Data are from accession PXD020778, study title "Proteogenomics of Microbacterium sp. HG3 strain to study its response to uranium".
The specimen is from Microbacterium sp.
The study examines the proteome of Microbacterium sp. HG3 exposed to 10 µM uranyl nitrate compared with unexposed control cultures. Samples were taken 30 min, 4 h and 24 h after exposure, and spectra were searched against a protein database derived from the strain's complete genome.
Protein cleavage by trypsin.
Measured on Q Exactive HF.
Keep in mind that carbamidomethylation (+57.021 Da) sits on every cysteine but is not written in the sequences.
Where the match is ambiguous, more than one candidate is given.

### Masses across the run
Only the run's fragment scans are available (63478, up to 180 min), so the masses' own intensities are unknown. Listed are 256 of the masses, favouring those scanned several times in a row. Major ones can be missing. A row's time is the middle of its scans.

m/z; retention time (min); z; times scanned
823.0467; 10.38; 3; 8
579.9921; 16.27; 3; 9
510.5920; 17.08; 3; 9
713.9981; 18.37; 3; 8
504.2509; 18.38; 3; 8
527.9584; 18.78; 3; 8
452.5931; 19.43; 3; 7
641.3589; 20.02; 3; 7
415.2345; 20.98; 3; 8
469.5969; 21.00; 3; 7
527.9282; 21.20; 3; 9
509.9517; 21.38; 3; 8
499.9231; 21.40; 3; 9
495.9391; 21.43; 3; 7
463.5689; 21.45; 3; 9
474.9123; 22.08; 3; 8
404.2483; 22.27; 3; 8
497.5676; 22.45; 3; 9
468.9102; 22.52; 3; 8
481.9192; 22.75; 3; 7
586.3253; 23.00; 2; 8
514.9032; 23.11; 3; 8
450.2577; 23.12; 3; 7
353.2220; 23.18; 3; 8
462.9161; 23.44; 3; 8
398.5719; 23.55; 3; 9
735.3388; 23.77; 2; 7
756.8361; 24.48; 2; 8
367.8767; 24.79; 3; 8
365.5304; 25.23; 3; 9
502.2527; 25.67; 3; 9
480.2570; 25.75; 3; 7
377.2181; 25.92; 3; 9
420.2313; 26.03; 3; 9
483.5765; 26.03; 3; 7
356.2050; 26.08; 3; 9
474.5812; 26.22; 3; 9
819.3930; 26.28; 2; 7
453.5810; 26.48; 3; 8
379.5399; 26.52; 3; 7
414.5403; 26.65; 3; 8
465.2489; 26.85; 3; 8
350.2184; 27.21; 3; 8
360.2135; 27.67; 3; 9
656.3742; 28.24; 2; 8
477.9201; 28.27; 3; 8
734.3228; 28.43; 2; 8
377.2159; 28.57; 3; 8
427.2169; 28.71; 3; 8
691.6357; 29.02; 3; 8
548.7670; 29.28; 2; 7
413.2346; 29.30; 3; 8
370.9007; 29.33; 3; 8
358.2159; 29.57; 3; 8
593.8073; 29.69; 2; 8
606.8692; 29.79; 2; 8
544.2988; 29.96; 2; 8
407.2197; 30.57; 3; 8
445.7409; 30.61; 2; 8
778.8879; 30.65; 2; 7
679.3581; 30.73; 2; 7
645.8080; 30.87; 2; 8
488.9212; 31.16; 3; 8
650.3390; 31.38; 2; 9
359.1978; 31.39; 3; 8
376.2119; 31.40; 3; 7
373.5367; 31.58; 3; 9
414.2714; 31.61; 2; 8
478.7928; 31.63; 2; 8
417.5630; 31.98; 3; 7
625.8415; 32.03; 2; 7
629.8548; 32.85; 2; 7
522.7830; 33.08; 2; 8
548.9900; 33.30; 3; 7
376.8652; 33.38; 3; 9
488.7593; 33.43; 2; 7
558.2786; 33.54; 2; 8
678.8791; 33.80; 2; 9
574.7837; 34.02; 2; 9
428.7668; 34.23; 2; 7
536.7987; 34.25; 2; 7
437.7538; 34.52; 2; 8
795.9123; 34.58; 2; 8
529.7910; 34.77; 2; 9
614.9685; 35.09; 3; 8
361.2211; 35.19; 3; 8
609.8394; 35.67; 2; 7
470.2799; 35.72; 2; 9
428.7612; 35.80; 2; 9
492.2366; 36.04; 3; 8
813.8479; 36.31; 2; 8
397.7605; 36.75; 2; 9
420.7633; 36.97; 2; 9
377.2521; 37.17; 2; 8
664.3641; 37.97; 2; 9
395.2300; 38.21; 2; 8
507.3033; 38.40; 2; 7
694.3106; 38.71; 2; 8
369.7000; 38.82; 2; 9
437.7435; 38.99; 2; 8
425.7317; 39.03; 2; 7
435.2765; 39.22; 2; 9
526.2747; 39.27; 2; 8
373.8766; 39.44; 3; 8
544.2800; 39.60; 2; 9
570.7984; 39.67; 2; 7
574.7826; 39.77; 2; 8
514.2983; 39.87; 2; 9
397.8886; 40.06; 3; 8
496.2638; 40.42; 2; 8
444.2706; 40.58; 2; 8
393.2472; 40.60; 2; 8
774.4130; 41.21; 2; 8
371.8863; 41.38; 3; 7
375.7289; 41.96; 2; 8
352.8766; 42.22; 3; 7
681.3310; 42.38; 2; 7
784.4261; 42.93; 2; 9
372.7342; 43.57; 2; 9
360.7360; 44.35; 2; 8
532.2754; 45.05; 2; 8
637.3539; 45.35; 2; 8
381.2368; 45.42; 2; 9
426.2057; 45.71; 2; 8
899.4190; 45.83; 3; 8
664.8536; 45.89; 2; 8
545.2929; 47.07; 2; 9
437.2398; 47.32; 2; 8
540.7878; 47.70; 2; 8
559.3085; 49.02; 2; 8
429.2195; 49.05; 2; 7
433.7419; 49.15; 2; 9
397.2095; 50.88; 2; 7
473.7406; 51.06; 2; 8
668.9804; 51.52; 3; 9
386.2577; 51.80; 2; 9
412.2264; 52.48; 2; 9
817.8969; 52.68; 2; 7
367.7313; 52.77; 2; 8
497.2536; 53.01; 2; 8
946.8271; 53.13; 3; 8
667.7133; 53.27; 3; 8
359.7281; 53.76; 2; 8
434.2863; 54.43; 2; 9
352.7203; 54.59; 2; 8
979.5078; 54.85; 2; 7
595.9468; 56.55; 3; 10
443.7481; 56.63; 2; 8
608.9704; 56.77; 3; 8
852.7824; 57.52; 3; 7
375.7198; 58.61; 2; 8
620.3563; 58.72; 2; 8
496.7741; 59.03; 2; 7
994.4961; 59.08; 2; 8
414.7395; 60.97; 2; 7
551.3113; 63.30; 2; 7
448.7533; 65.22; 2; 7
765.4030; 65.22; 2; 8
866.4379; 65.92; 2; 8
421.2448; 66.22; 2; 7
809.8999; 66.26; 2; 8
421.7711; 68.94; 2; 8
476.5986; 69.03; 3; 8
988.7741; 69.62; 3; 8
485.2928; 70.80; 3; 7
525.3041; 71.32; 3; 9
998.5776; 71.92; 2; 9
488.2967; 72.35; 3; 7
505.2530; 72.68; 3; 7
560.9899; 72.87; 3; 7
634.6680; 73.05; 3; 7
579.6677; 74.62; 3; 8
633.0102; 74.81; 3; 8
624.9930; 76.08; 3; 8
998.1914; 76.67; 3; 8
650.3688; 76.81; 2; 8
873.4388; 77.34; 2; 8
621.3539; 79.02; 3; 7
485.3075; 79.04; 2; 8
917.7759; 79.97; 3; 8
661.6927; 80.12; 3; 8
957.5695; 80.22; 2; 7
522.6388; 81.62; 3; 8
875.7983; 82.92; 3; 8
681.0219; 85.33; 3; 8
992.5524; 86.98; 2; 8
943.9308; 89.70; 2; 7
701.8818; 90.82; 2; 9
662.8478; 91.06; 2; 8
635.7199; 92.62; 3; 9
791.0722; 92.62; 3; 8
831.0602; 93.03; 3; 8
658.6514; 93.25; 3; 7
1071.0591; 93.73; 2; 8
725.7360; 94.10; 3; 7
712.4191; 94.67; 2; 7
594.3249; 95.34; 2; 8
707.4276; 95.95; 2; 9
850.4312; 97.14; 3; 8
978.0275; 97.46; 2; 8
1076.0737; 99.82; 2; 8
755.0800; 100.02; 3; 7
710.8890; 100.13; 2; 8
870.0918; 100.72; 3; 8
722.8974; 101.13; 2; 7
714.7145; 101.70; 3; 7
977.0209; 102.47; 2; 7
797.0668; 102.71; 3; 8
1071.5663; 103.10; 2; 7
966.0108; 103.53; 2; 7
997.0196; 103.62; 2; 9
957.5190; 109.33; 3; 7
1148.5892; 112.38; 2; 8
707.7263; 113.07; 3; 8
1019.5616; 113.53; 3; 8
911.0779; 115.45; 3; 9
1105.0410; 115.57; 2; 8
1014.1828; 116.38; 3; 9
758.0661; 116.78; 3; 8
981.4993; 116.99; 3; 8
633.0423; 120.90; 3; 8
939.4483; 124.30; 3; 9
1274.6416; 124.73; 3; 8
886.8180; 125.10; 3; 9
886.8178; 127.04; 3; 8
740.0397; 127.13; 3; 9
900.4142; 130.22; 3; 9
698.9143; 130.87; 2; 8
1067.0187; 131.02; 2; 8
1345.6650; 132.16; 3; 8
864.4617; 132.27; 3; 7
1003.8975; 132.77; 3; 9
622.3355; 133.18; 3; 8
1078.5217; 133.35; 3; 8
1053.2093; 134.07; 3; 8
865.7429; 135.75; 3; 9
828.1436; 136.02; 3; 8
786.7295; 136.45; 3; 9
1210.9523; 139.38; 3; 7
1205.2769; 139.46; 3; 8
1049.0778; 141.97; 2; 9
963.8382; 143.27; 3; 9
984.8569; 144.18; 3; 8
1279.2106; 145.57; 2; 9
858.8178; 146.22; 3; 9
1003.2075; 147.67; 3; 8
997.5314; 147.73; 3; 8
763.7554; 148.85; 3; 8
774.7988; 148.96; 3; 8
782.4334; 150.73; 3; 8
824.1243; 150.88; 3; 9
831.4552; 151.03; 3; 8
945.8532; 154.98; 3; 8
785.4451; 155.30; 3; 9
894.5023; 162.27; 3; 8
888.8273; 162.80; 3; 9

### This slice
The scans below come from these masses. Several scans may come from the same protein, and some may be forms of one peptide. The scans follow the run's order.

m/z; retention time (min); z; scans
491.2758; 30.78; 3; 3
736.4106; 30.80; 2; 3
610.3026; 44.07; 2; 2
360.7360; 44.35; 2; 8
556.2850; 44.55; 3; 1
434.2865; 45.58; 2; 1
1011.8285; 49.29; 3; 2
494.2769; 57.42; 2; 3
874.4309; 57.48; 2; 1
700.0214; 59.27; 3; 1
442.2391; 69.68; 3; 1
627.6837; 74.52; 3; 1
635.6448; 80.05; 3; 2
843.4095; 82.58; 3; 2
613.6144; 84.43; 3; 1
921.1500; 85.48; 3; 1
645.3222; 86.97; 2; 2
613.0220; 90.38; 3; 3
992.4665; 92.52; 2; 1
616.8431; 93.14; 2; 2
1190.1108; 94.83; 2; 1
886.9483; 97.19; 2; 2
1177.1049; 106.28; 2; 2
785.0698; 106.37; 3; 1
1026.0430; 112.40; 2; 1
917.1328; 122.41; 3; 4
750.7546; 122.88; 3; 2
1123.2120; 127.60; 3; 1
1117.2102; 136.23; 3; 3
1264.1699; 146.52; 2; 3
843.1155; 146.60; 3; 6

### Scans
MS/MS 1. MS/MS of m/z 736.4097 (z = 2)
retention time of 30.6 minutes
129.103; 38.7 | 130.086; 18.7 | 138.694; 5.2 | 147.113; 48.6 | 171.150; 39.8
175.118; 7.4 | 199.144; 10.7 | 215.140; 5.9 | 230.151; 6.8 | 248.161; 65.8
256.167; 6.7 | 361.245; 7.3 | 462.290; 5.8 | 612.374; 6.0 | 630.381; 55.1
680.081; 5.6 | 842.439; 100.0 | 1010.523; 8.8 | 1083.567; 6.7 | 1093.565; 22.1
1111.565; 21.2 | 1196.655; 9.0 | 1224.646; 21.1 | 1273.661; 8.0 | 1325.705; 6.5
Best candidate: VVGISRDDPATLTK
Certainty: very high, 99%
Peak annotations:
842.439	b8
248.161	y2
630.381	y6
147.113	y1
171.150	a2
129.103	y1-H2O
1093.565	b11-H2O
1111.565	b11
1224.646	b12
130.086	y1-NH3
199.144	b2
1196.655	a12
1010.523	b10
1273.661	y12
361.245	y3
230.151	y2-H2O
256.167	b3
1325.705	b13
612.374	b6
215.140	internal TL
462.290	y4

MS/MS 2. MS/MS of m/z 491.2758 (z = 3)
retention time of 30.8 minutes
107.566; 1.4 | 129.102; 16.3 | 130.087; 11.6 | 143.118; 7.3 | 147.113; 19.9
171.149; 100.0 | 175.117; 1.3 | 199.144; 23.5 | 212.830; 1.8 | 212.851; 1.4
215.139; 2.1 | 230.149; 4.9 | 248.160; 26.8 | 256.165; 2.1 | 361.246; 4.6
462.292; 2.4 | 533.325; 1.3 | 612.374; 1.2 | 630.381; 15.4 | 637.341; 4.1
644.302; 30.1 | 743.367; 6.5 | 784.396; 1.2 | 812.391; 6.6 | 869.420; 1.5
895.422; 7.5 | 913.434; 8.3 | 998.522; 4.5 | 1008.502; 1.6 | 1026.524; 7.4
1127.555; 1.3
Same neutral mass as scan 1, at another charge and at about the same time. The peaks in common include that scan's b2, b3, y1, y2, y3, y4 and y6.
Best candidate: VVGISRDDPATLTK
Certainty: very high, 99%
Peak annotations:
171.149	a2
248.160	y2
199.144	b2
147.113	y1
129.102	y1-H2O
630.381	y6
130.087	y1-NH3
230.149	y2-H2O
361.246	y3
998.522	y9-H2O
637.341	y12 2+
462.292	y4
215.139	internal TL
256.165	b3
533.325	y5

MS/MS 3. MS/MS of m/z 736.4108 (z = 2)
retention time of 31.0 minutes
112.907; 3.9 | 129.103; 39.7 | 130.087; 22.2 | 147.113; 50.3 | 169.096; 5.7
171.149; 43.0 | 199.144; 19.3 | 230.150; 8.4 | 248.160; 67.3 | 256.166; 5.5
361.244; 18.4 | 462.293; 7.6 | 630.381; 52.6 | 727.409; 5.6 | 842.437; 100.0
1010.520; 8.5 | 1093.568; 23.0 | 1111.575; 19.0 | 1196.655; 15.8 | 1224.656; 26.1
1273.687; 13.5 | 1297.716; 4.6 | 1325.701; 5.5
Same neutral mass as scan 2, in a different charge state and at about the same time. Recurring here: scan 2's b2, b3, y1, y2, y3, y4 and y6.
Best candidate: VVGISRDDPATLTK
Certainty: very high, 99%
Peak annotations:
842.437	b8
248.160	y2
630.381	y6
147.113	y1
171.149	a2
129.103	y1-H2O
1224.656	b12
1093.568	b11-H2O
130.087	y1-NH3
199.144	b2
1111.575	b11
361.244	y3
1273.687	y12
1010.520	b10
230.150	y2-H2O
462.293	y4
169.096	internal PA
727.409	b7
256.166	b3
1325.701	b13
1297.716	a13

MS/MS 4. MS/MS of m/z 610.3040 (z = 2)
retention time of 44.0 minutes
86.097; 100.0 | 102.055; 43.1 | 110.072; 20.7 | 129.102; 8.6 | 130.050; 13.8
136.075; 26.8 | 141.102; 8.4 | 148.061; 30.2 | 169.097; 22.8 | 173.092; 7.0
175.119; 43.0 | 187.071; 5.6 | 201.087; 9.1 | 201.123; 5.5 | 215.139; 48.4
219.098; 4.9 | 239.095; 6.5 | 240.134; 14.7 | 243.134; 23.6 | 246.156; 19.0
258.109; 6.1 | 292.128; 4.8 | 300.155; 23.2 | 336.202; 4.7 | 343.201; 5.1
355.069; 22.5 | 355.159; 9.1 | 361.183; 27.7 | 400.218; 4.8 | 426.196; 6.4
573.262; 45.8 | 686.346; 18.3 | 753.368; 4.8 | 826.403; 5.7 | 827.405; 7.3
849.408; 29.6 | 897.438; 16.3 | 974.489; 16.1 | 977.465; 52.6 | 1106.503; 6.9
Best candidate: LEGAYLPDADR
Certainty: very high, 99%
Peak annotations:
86.097	immonium L/I
977.465	y9
215.139	a2
573.262	y5
102.055	immonium E
175.119	y1
849.408	y7
361.183	y3
136.075	immonium Y
243.134	b2
300.155	b3
686.346	y6
1106.503	y10
258.109	internal EGA
187.071	internal EG
292.128	internal GAY

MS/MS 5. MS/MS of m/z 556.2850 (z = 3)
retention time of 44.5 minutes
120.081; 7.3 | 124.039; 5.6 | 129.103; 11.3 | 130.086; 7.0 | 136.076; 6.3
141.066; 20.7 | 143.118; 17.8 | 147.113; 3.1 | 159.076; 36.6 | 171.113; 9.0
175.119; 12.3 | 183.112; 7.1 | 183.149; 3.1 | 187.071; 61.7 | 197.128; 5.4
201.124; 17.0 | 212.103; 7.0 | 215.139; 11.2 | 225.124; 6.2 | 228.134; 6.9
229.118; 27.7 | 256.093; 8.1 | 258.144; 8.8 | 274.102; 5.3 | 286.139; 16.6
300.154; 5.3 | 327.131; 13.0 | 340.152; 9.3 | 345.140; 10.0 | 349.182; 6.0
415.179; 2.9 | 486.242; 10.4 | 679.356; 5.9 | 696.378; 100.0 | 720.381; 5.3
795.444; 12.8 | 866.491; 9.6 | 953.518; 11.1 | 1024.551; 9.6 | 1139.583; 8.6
Best candidate: GEVELDASAVPLHSSR
Certainty: very high, 99%
Peak annotations:
696.378	y6
187.071	b2
159.076	a2
229.118	internal EV
143.118	internal AV-CO
201.124	internal EV-CO
286.139	b3
795.444	y7
175.119	y1
953.518	y9
486.242	y4
345.140	internal DASA
1024.551	y10
866.491	y8
171.113	internal AV
258.144	a3
1139.583	y11
256.093	internal DAS-H2O
349.182	y3
679.356	y6-NH3
197.128	internal VP
300.154	internal LDA
274.102	internal DAS
415.179	b4

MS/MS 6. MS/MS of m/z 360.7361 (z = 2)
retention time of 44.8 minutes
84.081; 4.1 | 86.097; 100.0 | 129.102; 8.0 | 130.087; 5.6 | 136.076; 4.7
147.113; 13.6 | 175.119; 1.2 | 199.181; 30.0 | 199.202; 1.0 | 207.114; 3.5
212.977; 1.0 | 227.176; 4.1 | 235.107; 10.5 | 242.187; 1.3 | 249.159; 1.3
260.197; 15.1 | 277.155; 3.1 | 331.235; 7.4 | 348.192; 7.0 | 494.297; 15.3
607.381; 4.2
Best candidate: unidentified

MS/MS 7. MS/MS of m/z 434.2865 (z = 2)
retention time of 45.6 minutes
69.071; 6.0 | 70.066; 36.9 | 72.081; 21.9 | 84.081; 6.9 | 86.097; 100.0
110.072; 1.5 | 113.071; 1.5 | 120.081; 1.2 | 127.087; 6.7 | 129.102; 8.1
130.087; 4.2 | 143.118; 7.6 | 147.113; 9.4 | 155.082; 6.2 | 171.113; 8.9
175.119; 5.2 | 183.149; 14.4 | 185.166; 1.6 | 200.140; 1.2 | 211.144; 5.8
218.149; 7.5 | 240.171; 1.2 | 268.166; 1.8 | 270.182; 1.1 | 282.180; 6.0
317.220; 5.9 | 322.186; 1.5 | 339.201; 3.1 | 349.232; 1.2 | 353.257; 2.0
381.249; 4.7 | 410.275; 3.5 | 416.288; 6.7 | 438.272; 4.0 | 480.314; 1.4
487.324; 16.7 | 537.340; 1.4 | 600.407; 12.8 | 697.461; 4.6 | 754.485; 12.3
Best candidate: IGPLAVVAK
Certainty: very high, 99%
Peak annotations:
86.097	immonium L/I
70.066	immonium P
72.081	immonium V
487.324	y5
183.149	internal PL-CO
600.407	y6
754.485	y8
147.113	y1
171.113	b2
129.102	y1-H2O
143.118	a2
218.149	y2
84.081	immonium K-NH3
127.087	internal GP-CO
416.288	y4
155.082	internal GP
282.180	internal PLA
317.220	y3
211.144	internal PL
381.249	b4
697.461	y7
130.087	y1-NH3
339.201	internal GPLA
353.257	a4
268.166	b3
349.232	y7 2+
240.171	a3
200.140	y2-H2O
270.182	internal AVV

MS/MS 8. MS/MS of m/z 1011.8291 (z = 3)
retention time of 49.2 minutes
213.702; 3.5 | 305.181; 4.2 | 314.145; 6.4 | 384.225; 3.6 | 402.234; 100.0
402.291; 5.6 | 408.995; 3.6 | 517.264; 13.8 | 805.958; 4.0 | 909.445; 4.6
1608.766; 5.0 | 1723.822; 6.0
Best candidate: NAQGEVDLHRPYIDDLTRPNPDDPTGK
Certainty: low, 60%
Peak annotations:
402.234	y4
517.264	y5
314.145	b3
1723.822	b15
1608.766	b14
305.181	y3
384.225	y4-H2O

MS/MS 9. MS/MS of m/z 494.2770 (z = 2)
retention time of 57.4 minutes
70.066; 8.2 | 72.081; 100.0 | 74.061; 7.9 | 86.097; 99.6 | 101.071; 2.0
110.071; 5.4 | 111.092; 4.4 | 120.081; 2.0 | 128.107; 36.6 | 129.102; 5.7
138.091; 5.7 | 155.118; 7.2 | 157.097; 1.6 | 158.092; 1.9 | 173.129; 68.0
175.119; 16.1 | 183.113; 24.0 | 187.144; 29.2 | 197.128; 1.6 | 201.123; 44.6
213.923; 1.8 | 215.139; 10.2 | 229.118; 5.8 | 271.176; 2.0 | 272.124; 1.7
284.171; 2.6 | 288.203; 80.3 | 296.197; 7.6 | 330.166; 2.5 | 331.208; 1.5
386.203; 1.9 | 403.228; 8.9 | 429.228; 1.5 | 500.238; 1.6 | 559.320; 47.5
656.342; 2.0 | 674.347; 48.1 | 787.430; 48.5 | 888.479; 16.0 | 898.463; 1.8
Best candidate: VTLDGVDLR
Certainty: very high, 99%
Peak annotations:
72.081	immonium V
86.097	immonium L/I
288.203	y2
173.129	a2
787.430	y7
674.347	y6
559.320	y5
201.123	b2
187.144	internal TL-CO
183.113	b2-H2O
175.119	y1
888.479	y8
215.139	internal TL
403.228	y3
74.061	immonium T
296.197	b3-H2O
229.118	internal LD
129.102	internal GV-CO
330.166	internal TLD
271.176	y2-NH3
656.342	y6-H2O
386.203	y3-NH3
158.092	y1-NH3
272.124	internal DGV
197.128	internal TL-H2O
157.097	internal GV

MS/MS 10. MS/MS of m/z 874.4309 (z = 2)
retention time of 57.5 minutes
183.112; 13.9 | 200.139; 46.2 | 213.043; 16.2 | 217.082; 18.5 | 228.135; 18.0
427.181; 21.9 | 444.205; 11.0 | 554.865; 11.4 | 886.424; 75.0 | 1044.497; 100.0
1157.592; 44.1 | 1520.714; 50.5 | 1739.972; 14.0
Best candidate: QVSEFLGTPVEEQER
Certainty: high, 90%
Peak annotations:
1044.497	y9
886.424	y7
1520.714	y13
200.139	a2
1157.592	y10
427.181	b4-NH3
217.082	internal SE
228.135	b2
444.205	b4

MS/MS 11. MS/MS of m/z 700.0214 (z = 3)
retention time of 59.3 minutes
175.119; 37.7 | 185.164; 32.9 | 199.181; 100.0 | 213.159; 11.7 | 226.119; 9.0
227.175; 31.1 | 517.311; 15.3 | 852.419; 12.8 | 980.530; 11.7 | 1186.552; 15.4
Best candidate: IIASAVDDFGEKGYDGATIR
Certainty: high, 90%
Peak annotations:
199.181	a2
175.119	y1
227.175	b2
517.311	y5
852.419	y8
980.530	y9

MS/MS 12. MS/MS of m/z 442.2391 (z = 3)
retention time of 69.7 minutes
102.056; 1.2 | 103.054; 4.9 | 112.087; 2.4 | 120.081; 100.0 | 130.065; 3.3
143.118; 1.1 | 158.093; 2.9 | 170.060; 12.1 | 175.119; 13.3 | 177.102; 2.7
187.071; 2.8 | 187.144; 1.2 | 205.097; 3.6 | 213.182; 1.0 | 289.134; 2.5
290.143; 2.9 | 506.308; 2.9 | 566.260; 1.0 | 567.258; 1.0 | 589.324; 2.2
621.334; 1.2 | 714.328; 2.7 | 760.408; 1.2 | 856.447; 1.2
Best candidate: FGETIRDALFR
Certainty: very high, 99%
Peak annotations:
120.081	immonium F
175.119	y1
205.097	b2
506.308	y4
158.093	y1-NH3
187.071	internal GE
177.102	a2
112.087	immonium R-NH3
589.324	y10 2+
621.334	y5
102.056	immonium E
760.408	y6-NH3

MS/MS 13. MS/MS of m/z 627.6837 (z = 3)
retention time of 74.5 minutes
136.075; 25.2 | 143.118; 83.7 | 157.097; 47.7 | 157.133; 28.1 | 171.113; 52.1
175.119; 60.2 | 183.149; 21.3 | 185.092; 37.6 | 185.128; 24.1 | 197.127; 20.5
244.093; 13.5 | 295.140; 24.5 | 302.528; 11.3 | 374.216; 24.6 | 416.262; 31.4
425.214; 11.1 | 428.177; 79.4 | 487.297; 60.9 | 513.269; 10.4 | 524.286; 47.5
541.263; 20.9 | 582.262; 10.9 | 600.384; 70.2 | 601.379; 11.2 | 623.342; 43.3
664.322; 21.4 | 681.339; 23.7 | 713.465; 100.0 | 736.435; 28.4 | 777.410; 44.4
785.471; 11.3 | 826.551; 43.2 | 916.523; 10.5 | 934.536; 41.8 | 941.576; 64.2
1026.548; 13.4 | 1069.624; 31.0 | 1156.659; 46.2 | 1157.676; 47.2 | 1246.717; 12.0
Best candidate: AVPVMHAAGLPTLVVSYR
Certainty: very high, 99%
Peak annotations:
143.118	a2
175.119	y1
171.113	b2
524.286	y4
1157.676	y11-H2O
777.410	b8
934.536	y8
736.435	y6
136.075	immonium Y
1026.548	b11-H2O
1246.717	y12
425.214	y3
916.523	y8-H2O

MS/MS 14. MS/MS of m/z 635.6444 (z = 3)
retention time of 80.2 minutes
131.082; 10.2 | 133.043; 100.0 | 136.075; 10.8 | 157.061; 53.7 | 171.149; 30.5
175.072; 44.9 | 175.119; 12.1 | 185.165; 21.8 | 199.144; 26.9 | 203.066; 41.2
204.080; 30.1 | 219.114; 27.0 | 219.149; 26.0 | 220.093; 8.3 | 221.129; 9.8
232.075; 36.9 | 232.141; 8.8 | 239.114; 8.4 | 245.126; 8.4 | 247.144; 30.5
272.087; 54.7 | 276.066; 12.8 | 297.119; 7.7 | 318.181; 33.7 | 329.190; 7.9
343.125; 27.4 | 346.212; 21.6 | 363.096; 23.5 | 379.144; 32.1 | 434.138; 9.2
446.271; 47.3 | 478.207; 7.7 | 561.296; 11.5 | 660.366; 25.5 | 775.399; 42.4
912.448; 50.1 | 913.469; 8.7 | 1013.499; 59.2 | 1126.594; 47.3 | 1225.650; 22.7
Best candidate: SDCAFVVLTHDVDLASR
Certainty: very high, 99%
Peak annotations:
133.043	immonium C(cam)
1013.499	y9
912.448	y8
446.271	y4
1126.594	y10
175.072	a2
775.399	y7
203.066	b2
232.075	internal CA
318.181	internal AFV
379.144	internal CAF
247.144	internal FV
171.149	internal VV-CO
204.080	internal CA-CO
219.114	internal AF
199.144	internal VV
219.149	internal FV-CO
660.366	y6
363.096	b3
1225.650	y11
346.212	internal FVV
276.066	internal DC
175.119	y1
561.296	y5
434.138	b4
245.126	y2-NH3
239.114	internal TH
478.207	internal CAFV

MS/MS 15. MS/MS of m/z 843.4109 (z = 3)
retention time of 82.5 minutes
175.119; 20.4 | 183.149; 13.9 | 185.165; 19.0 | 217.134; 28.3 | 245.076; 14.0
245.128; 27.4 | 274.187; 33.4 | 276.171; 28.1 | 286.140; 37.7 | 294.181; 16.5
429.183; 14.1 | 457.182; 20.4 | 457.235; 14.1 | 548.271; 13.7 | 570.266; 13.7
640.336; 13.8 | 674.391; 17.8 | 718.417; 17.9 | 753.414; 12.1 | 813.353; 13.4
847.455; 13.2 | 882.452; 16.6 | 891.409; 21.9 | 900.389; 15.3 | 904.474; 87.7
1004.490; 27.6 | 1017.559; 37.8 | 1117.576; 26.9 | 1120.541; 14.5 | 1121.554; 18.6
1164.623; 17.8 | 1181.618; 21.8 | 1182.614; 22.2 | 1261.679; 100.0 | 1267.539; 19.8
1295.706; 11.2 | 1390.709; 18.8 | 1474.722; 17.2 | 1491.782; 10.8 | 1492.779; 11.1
Best candidate: N(deam)GFHLDGASHTEPFLGETLTEVR
Certainty: high, 90%
Peak annotations:
1261.679	y11
904.474	y8
1017.559	y9
286.140	internal LDG
274.187	y2
217.134	internal PF-CO
245.128	internal PF
175.119	y1
457.182	b4
1267.539	b12
1390.709	y12
718.417	y6
1164.623	y10
1474.722	y13-NH3
900.389	b9
570.266	b5
813.353	b8
847.455	y7
1492.779	y13 isotope
1491.782	y13

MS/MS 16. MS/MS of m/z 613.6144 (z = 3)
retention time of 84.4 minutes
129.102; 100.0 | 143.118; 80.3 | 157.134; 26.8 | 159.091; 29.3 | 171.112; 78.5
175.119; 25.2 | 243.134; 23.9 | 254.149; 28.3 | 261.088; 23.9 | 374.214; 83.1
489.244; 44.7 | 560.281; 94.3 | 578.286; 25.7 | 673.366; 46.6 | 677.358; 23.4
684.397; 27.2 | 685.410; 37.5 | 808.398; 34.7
Best candidate: METEGADFADVLADAQR
Certainty: high, 90%
Peak annotations:
560.281	y5
374.214	y3
673.366	y6
489.244	y4
175.119	y1
261.088	b2

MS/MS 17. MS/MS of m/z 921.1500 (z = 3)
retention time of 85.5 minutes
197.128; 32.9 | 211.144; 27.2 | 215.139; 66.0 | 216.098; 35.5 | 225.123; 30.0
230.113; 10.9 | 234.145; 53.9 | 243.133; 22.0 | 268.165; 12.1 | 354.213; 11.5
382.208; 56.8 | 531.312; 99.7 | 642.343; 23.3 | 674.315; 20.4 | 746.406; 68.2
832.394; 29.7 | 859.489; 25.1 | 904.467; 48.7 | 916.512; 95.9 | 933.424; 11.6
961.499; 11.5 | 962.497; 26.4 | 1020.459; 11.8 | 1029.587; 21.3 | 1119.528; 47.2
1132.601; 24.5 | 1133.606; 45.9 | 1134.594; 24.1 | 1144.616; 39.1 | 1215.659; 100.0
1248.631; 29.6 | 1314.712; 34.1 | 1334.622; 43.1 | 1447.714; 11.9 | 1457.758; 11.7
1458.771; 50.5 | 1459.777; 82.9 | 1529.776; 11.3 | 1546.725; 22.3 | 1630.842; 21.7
Best candidate: RTTEGETGTSVSQIVADLGISQPTVSK
Certainty: very high, 99%
Peak annotations:
1215.659	y12
531.312	y5
916.512	y9
746.406	y7
234.145	y2
1119.528	b11
1334.622	b13
1144.616	y11
216.098	internal SQ
1314.712	y13
832.394	b8
859.489	y8
642.343	y6-NH3
1029.587	y10
674.315	b6
1447.714	b14
1020.459	b10
933.424	b9

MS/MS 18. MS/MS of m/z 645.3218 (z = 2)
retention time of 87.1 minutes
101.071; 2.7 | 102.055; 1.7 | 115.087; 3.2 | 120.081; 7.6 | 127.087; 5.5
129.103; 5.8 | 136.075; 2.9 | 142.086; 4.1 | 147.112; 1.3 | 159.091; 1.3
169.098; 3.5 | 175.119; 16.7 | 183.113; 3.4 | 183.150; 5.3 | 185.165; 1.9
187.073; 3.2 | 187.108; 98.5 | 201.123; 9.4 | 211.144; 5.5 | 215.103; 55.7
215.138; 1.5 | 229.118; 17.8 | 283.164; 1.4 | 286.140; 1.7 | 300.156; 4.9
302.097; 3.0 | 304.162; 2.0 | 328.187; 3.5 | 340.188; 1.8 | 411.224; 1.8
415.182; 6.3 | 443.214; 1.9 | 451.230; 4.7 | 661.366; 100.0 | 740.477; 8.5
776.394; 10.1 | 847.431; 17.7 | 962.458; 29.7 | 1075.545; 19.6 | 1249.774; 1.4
Best candidate: DVLDADPLFER
Certainty: very high, 99%
Peak annotations:
661.366	y5
187.108	a2
215.103	b2
962.458	y8
1075.545	y9
229.118	internal LD
847.431	y7
175.119	y1
776.394	y6
201.123	internal LD-CO
120.081	immonium F
415.182	internal LDAD
211.144	internal PL
183.150	internal PL-CO
300.156	internal LDA
451.230	y3
328.187	b3
187.073	internal DA
302.097	internal DAD
304.162	y2
443.214	b4
102.055	immonium E

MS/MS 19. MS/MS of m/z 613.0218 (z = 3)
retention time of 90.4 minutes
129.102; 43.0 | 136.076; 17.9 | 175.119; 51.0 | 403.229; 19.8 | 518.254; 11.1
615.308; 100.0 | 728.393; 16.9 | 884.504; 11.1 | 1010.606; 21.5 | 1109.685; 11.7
Best candidate: IKLVFPPASGVLPDLDR
Certainty: high, 90%
Peak annotations:
615.308	y5
175.119	y1
1010.606	b10
403.229	y3
728.393	y6
1109.685	b11
518.254	y4

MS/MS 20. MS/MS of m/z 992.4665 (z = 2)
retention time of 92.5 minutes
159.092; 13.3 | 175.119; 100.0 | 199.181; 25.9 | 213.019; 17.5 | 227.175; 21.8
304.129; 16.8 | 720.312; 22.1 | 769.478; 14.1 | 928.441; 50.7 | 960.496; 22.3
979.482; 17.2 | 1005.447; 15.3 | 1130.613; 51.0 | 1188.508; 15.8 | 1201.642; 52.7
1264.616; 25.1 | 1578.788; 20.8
Best candidate: FRWDDVADEYEALAQR
Certainty: low, 60%
Peak annotations:
175.119	y1
1264.616	y11
720.312	b5
979.482	y8
1005.447	b8
159.092	immonium W

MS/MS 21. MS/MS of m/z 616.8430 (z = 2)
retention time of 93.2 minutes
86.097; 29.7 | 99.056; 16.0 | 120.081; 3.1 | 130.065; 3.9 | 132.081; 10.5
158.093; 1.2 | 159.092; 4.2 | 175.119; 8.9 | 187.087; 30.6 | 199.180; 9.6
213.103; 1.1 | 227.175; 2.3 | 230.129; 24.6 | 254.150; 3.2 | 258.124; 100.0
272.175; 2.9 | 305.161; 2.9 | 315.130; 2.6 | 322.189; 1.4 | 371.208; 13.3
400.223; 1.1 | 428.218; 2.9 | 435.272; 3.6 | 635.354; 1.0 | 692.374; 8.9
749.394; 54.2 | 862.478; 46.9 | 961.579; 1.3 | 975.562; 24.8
Best candidate: AWIIGGAEIFR
Certainty: very high, 99%
Peak annotations:
258.124	b2
749.394	y7
862.478	y8
86.097	immonium L/I
975.562	y9
230.129	a2
371.208	b3
199.180	internal II-CO
692.374	y6
175.119	y1
159.092	immonium W
435.272	y3
120.081	immonium F
305.161	y2-NH3
315.130	internal GGAE
227.175	internal II
322.189	y2
158.093	y1-NH3
635.354	y5

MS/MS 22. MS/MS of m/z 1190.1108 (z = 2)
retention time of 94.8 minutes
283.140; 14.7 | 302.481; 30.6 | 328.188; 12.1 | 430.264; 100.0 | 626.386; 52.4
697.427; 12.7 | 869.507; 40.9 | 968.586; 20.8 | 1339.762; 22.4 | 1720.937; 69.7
Best candidate: LDVSDEPANVEEIVATAPVPVSK
Certainty: high, 90%
Peak annotations:
430.264	y4
1720.937	y17
626.386	y6
869.507	y9
1339.762	y13
968.586	y10
283.140	internal PAN
697.427	y7
328.188	b3

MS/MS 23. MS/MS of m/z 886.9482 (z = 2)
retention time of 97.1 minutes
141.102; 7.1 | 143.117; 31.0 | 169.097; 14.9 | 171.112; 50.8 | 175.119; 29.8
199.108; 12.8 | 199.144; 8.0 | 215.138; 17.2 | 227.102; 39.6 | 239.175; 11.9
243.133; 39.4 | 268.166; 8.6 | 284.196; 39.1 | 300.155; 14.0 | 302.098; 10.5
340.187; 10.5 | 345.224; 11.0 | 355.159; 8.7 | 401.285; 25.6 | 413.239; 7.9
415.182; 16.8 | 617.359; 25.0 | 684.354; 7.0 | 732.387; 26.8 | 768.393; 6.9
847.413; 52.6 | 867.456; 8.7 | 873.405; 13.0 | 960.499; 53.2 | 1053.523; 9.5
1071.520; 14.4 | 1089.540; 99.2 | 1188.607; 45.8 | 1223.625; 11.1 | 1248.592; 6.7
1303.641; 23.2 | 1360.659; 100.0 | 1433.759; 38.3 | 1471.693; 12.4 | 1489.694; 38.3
Best candidate: GLLEGDVEIDDTDLLR
Certainty: very high, 99%
Peak annotations:
1360.659	y12
1089.540	y9
960.499	y8
847.413	y7
171.112	b2
1188.607	y10
243.133	internal LE
284.196	b3
1489.694	y13
143.117	a2
175.119	y1
732.387	y6
401.285	y3
617.359	y5
1303.641	y11
215.138	internal LE-CO
415.182	internal LEGD
1071.520	y9-H2O
300.155	internal LEG
1471.693	y13-H2O
302.098	internal EGD
413.239	b4
684.354	b7

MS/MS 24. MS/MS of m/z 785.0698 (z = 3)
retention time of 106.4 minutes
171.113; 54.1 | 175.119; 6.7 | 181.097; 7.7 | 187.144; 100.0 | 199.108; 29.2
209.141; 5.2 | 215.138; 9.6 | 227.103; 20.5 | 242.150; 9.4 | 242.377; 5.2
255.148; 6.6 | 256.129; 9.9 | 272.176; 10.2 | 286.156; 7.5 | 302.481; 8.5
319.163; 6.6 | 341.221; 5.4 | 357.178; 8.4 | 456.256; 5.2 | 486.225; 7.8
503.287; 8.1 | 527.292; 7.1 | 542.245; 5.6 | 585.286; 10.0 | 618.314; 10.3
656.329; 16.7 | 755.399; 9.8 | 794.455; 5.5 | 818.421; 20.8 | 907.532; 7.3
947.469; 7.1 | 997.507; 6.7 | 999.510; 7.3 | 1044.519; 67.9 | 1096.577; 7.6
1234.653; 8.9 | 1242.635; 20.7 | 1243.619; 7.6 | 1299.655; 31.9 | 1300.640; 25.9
Best candidate: AVEDAGLVWIGPTPESIDALGDK
Certainty: very high, 99%
Peak annotations:
1044.519	y10
171.113	b2
1299.655	y13
199.108	internal PT
818.421	y8
1242.635	y12
227.103	internal PE
656.329	b7
618.314	y6
256.129	internal GPT
755.399	b8
242.150	internal AGL
357.178	internal DAGL
503.287	y5
486.225	b5
181.097	internal PT-H2O
286.156	internal VW
947.469	y9
319.163	y3
542.245	internal PESID
341.221	internal AGLV

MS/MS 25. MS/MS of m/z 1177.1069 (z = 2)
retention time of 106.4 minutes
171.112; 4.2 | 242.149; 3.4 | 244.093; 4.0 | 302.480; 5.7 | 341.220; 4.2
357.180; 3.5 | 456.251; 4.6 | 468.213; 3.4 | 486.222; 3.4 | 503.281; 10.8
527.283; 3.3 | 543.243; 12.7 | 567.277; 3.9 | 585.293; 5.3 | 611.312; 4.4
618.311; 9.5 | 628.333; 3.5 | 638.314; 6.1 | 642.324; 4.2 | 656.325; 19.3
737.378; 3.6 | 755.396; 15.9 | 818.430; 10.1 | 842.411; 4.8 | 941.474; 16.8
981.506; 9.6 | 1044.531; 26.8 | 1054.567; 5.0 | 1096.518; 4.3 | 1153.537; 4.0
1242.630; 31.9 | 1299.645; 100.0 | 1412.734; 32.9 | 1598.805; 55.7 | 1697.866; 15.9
The same neutral mass as scan 24, in a different charge state and at about the same time. The peaks in common include scan 24's b7, b8, y5, y6, y8, y10, y12 and y13.
Best candidate: AVEDAGLVWIGPTPESIDALGDK
Certainty: high, 90%
Peak annotations:
1299.645	y13
1598.805	y15
1412.734	y14
1242.630	y12
1044.531	y10
656.325	b7
941.474	b9
1697.866	y16
755.396	b8
543.243	b6
503.281	y5
818.430	y8
618.311	y6
638.314	b7-H2O
1054.567	b10
171.112	b2
341.220	internal AGLV
244.093	internal DAG
737.378	b8-H2O
628.333	a7
357.180	internal DAGL
486.222	b5
242.149	internal AGL
468.213	b5-H2O

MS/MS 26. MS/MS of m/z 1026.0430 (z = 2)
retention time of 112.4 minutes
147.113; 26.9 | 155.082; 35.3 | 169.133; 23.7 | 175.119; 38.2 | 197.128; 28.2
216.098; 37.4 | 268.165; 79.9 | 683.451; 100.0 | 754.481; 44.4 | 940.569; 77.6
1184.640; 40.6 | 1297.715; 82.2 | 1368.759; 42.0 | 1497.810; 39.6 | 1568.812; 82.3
Best candidate: TNPGLAEALEDWAPVVQIK
Certainty: very high, 99%
Peak annotations:
683.451	y6
1568.812	y14
1297.715	y11
268.165	internal PGL
940.569	y8
754.481	y7
1368.759	y12
1184.640	y10
1497.810	y13
216.098	b2
155.082	internal PG
197.128	internal PV
147.113	y1
169.133	internal PV-CO

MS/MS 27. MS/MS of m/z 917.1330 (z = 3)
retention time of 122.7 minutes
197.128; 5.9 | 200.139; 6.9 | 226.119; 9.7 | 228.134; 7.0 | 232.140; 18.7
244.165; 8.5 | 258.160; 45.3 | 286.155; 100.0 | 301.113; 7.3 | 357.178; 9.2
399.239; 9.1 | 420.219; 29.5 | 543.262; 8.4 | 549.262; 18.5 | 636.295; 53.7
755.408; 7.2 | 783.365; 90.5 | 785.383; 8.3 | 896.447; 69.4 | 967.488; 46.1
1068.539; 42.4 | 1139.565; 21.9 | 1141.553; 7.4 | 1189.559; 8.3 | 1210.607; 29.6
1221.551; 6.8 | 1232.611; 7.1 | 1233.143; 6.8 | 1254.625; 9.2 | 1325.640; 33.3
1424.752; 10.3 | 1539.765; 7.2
Best candidate: VWLNEIIERDGVDAATALFSESTGR
Certainty: very high, 99%
Peak annotations:
286.155	b2
783.365	y7
896.447	y8
636.295	y6
967.488	y9
258.160	a2
1068.539	y10
1325.640	y13
1210.607	y12
420.219	y4
1139.565	y11
232.140	y2
549.262	y5
1424.752	b12
357.178	internal LNE
399.239	b3
755.408	b6
1232.611	y23 2+
228.134	internal LN
200.139	internal LN-CO

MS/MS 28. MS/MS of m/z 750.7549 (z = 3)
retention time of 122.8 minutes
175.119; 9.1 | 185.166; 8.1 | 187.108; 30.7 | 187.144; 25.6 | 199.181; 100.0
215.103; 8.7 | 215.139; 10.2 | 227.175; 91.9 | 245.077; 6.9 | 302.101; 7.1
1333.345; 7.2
Best candidate: ILIIRRM(ox)KPLGYTLDEM(ox)R
Certainty: very low, 30%
Alternatives: LLLIRRM(ox)KPLGYTLDEM(ox)R (very low, 30%)
These differ only by I and L, which have the same mass.
Peak annotations, taking the likeliest candidate:
199.181	a2
227.175	b2
187.144	internal TL-CO
215.139	internal TL
175.119	y1
245.077	internal DE

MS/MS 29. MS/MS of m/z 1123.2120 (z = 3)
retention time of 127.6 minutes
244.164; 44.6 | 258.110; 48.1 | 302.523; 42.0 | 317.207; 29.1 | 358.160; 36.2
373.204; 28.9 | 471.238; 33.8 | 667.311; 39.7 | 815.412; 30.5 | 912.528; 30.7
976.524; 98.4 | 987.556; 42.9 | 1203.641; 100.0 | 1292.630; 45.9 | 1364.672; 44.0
Best candidate: VVSPSTPNDAYWMIQEAIASNDPVIFM(ox)EPK via the M+2 peak
Certainty: low, 55%
Peak annotations:
976.524	y8
1292.630	y11
244.164	y2
667.311	y5
373.204	y3

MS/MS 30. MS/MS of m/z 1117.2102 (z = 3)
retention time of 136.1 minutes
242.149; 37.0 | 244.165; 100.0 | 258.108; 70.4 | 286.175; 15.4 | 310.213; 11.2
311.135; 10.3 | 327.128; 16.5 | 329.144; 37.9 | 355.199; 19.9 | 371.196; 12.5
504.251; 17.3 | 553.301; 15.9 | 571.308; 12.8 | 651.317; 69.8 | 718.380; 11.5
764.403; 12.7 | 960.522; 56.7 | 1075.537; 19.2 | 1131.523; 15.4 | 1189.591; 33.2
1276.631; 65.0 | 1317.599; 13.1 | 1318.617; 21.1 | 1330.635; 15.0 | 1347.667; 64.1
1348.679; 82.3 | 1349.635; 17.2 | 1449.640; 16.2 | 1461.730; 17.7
Best candidate: VVSPSTPNDAYWMIQEAIASNDPVIFMEPK
Certainty: high, 90%
Peak annotations:
244.165	y2
1348.679	y12 isotope
258.108	internal QE
651.317	y5
1276.631	y11
1347.667	y12
960.522	y8
329.144	internal QEA
242.149	internal IQ
1189.591	y10
355.199	y3-H2O
1075.537	y9
504.251	y4
327.128	internal PND
553.301	b6-H2O
286.175	b3
1131.523	b11
1330.635	y12-NH3
1317.599	b12
571.308	b6
764.403	y6
310.213	internal PVI
311.135	internal QEA-H2O

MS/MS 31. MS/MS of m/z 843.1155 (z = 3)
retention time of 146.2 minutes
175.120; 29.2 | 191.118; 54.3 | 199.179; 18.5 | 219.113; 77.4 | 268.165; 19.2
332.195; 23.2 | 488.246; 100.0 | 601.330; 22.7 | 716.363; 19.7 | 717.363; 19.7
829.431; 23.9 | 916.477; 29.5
Best candidate: AFLADPAVLILDEATASLDIPSER
Certainty: high, 90%
Peak annotations:
488.246	y4
219.113	b2
191.118	a2
916.477	y8
175.120	y1
829.431	y7
332.195	b3
601.330	y5
716.363	y6
268.165	internal PAV

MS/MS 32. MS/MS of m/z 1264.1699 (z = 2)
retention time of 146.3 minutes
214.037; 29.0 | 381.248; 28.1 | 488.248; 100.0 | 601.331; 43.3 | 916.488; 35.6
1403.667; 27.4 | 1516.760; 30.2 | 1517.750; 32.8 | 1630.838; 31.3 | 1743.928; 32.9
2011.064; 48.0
Best candidate: AFLADPAVLILDEATASLDIPSER
Certainty: low, 60%
Peak annotations:
488.248	y4
601.331	y5
1516.760	y14
381.248	internal PAVL
1403.667	y13

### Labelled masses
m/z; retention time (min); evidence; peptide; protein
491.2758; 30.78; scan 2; VVGISRDDPATLTK; -
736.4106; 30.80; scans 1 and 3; VVGISRDDPATLTK; -
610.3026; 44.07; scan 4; LEGAYLPDADR; 2-oxoisovalerate dehydrogenase subunit beta (A0A4Y4B4M5)
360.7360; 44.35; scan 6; unlabelled; -
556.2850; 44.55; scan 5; GEVELDASAVPLHSSR; 2-oxoisovalerate dehydrogenase subunit beta (A0A4Y4B4M5)
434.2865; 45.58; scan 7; IGPLAVVAK; Dihydrolipoamide acetyltransferase component of pyruvate dehydrogenase complex (A0AAJ5VEG3)
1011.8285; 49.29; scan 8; NAQGEVDLHRPYIDDLTRPNPDDPTGK (uncertain); -
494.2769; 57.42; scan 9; VTLDGVDLR; ABC transporter ATP-binding protein (A0AAJ5VCY7)
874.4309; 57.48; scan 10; QVSEFLGTPVEEQER; -
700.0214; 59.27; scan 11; IIASAVDDFGEKGYDGATIR; -
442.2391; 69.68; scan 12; FGETIRDALFR; -
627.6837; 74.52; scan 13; AVPVMHAAGLPTLVVSYR; -
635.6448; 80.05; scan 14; SDCAFVVLTHDVDLASR; -
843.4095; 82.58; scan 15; N(deam)GFHLDGASHTEPFLGETLTEVR; -
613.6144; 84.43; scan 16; METEGADFADVLADAQR; -
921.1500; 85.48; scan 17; RTTEGETGTSVSQIVADLGISQPTVSK; -
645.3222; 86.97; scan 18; DVLDADPLFER; -
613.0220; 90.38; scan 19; IKLVFPPASGVLPDLDR; -
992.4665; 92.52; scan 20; FRWDDVADEYEALAQR (uncertain); -
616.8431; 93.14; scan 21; AWIIGGAEIFR; Dihydrofolate reductase (A0AAD3X4K2)
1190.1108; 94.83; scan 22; LDVSDEPANVEEIVATAPVPVSK; -
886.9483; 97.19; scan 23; GLLEGDVEIDDTDLLR; -
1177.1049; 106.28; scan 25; AVEDAGLVWIGPTPESIDALGDK; -
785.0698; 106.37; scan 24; AVEDAGLVWIGPTPESIDALGDK; -
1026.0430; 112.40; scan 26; TNPGLAEALEDWAPVVQIK; -
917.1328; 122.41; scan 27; VWLNEIIERDGVDAATALFSESTGR; -
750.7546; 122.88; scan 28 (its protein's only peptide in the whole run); ILIIRRM(ox)KPLGYTLDEM(ox)R (only a guess); MerR family transcriptional regulator (A0AAJ5VBT1), if the peptide is right (rests on one peptide)
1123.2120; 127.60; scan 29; VVSPSTPNDAYWMIQEAIASNDPVIFM(ox)EPK via the M+2 peak (uncertain); 2-oxoisovalerate dehydrogenase subunit beta (A0A4Y4B4M5), if the peptide is right
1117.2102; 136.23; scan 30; VVSPSTPNDAYWMIQEAIASNDPVIFMEPK; 2-oxoisovalerate dehydrogenase subunit beta (A0A4Y4B4M5)
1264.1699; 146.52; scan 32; AFLADPAVLILDEATASLDIPSER (uncertain); ABC transporter ATP-binding protein (A0AAJ5VCY7), if the peptide is right
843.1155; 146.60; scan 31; AFLADPAVLILDEATASLDIPSER; ABC transporter ATP-binding protein (A0AAJ5VCY7)

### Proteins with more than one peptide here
- Scans 4, 5 and 30: 3 peptides of 2-oxoisovalerate dehydrogenase subunit beta (F6W70_00385, A0A4Y4B4M5, Microbacterium maritypicum). These scans cover residues 147-176, 183-198 and 305-315 of its 326 residues. Scan 29 may belong here too.
- Scans 9 and 31: 2 peptides of ABC transporter ATP-binding protein (PWF71_04830, A0AAJ5VCY7, Microbacterium maritypicum). These scans cover residues 421-429 and 514-537 of its 604 residues. Scan 32 may belong here too.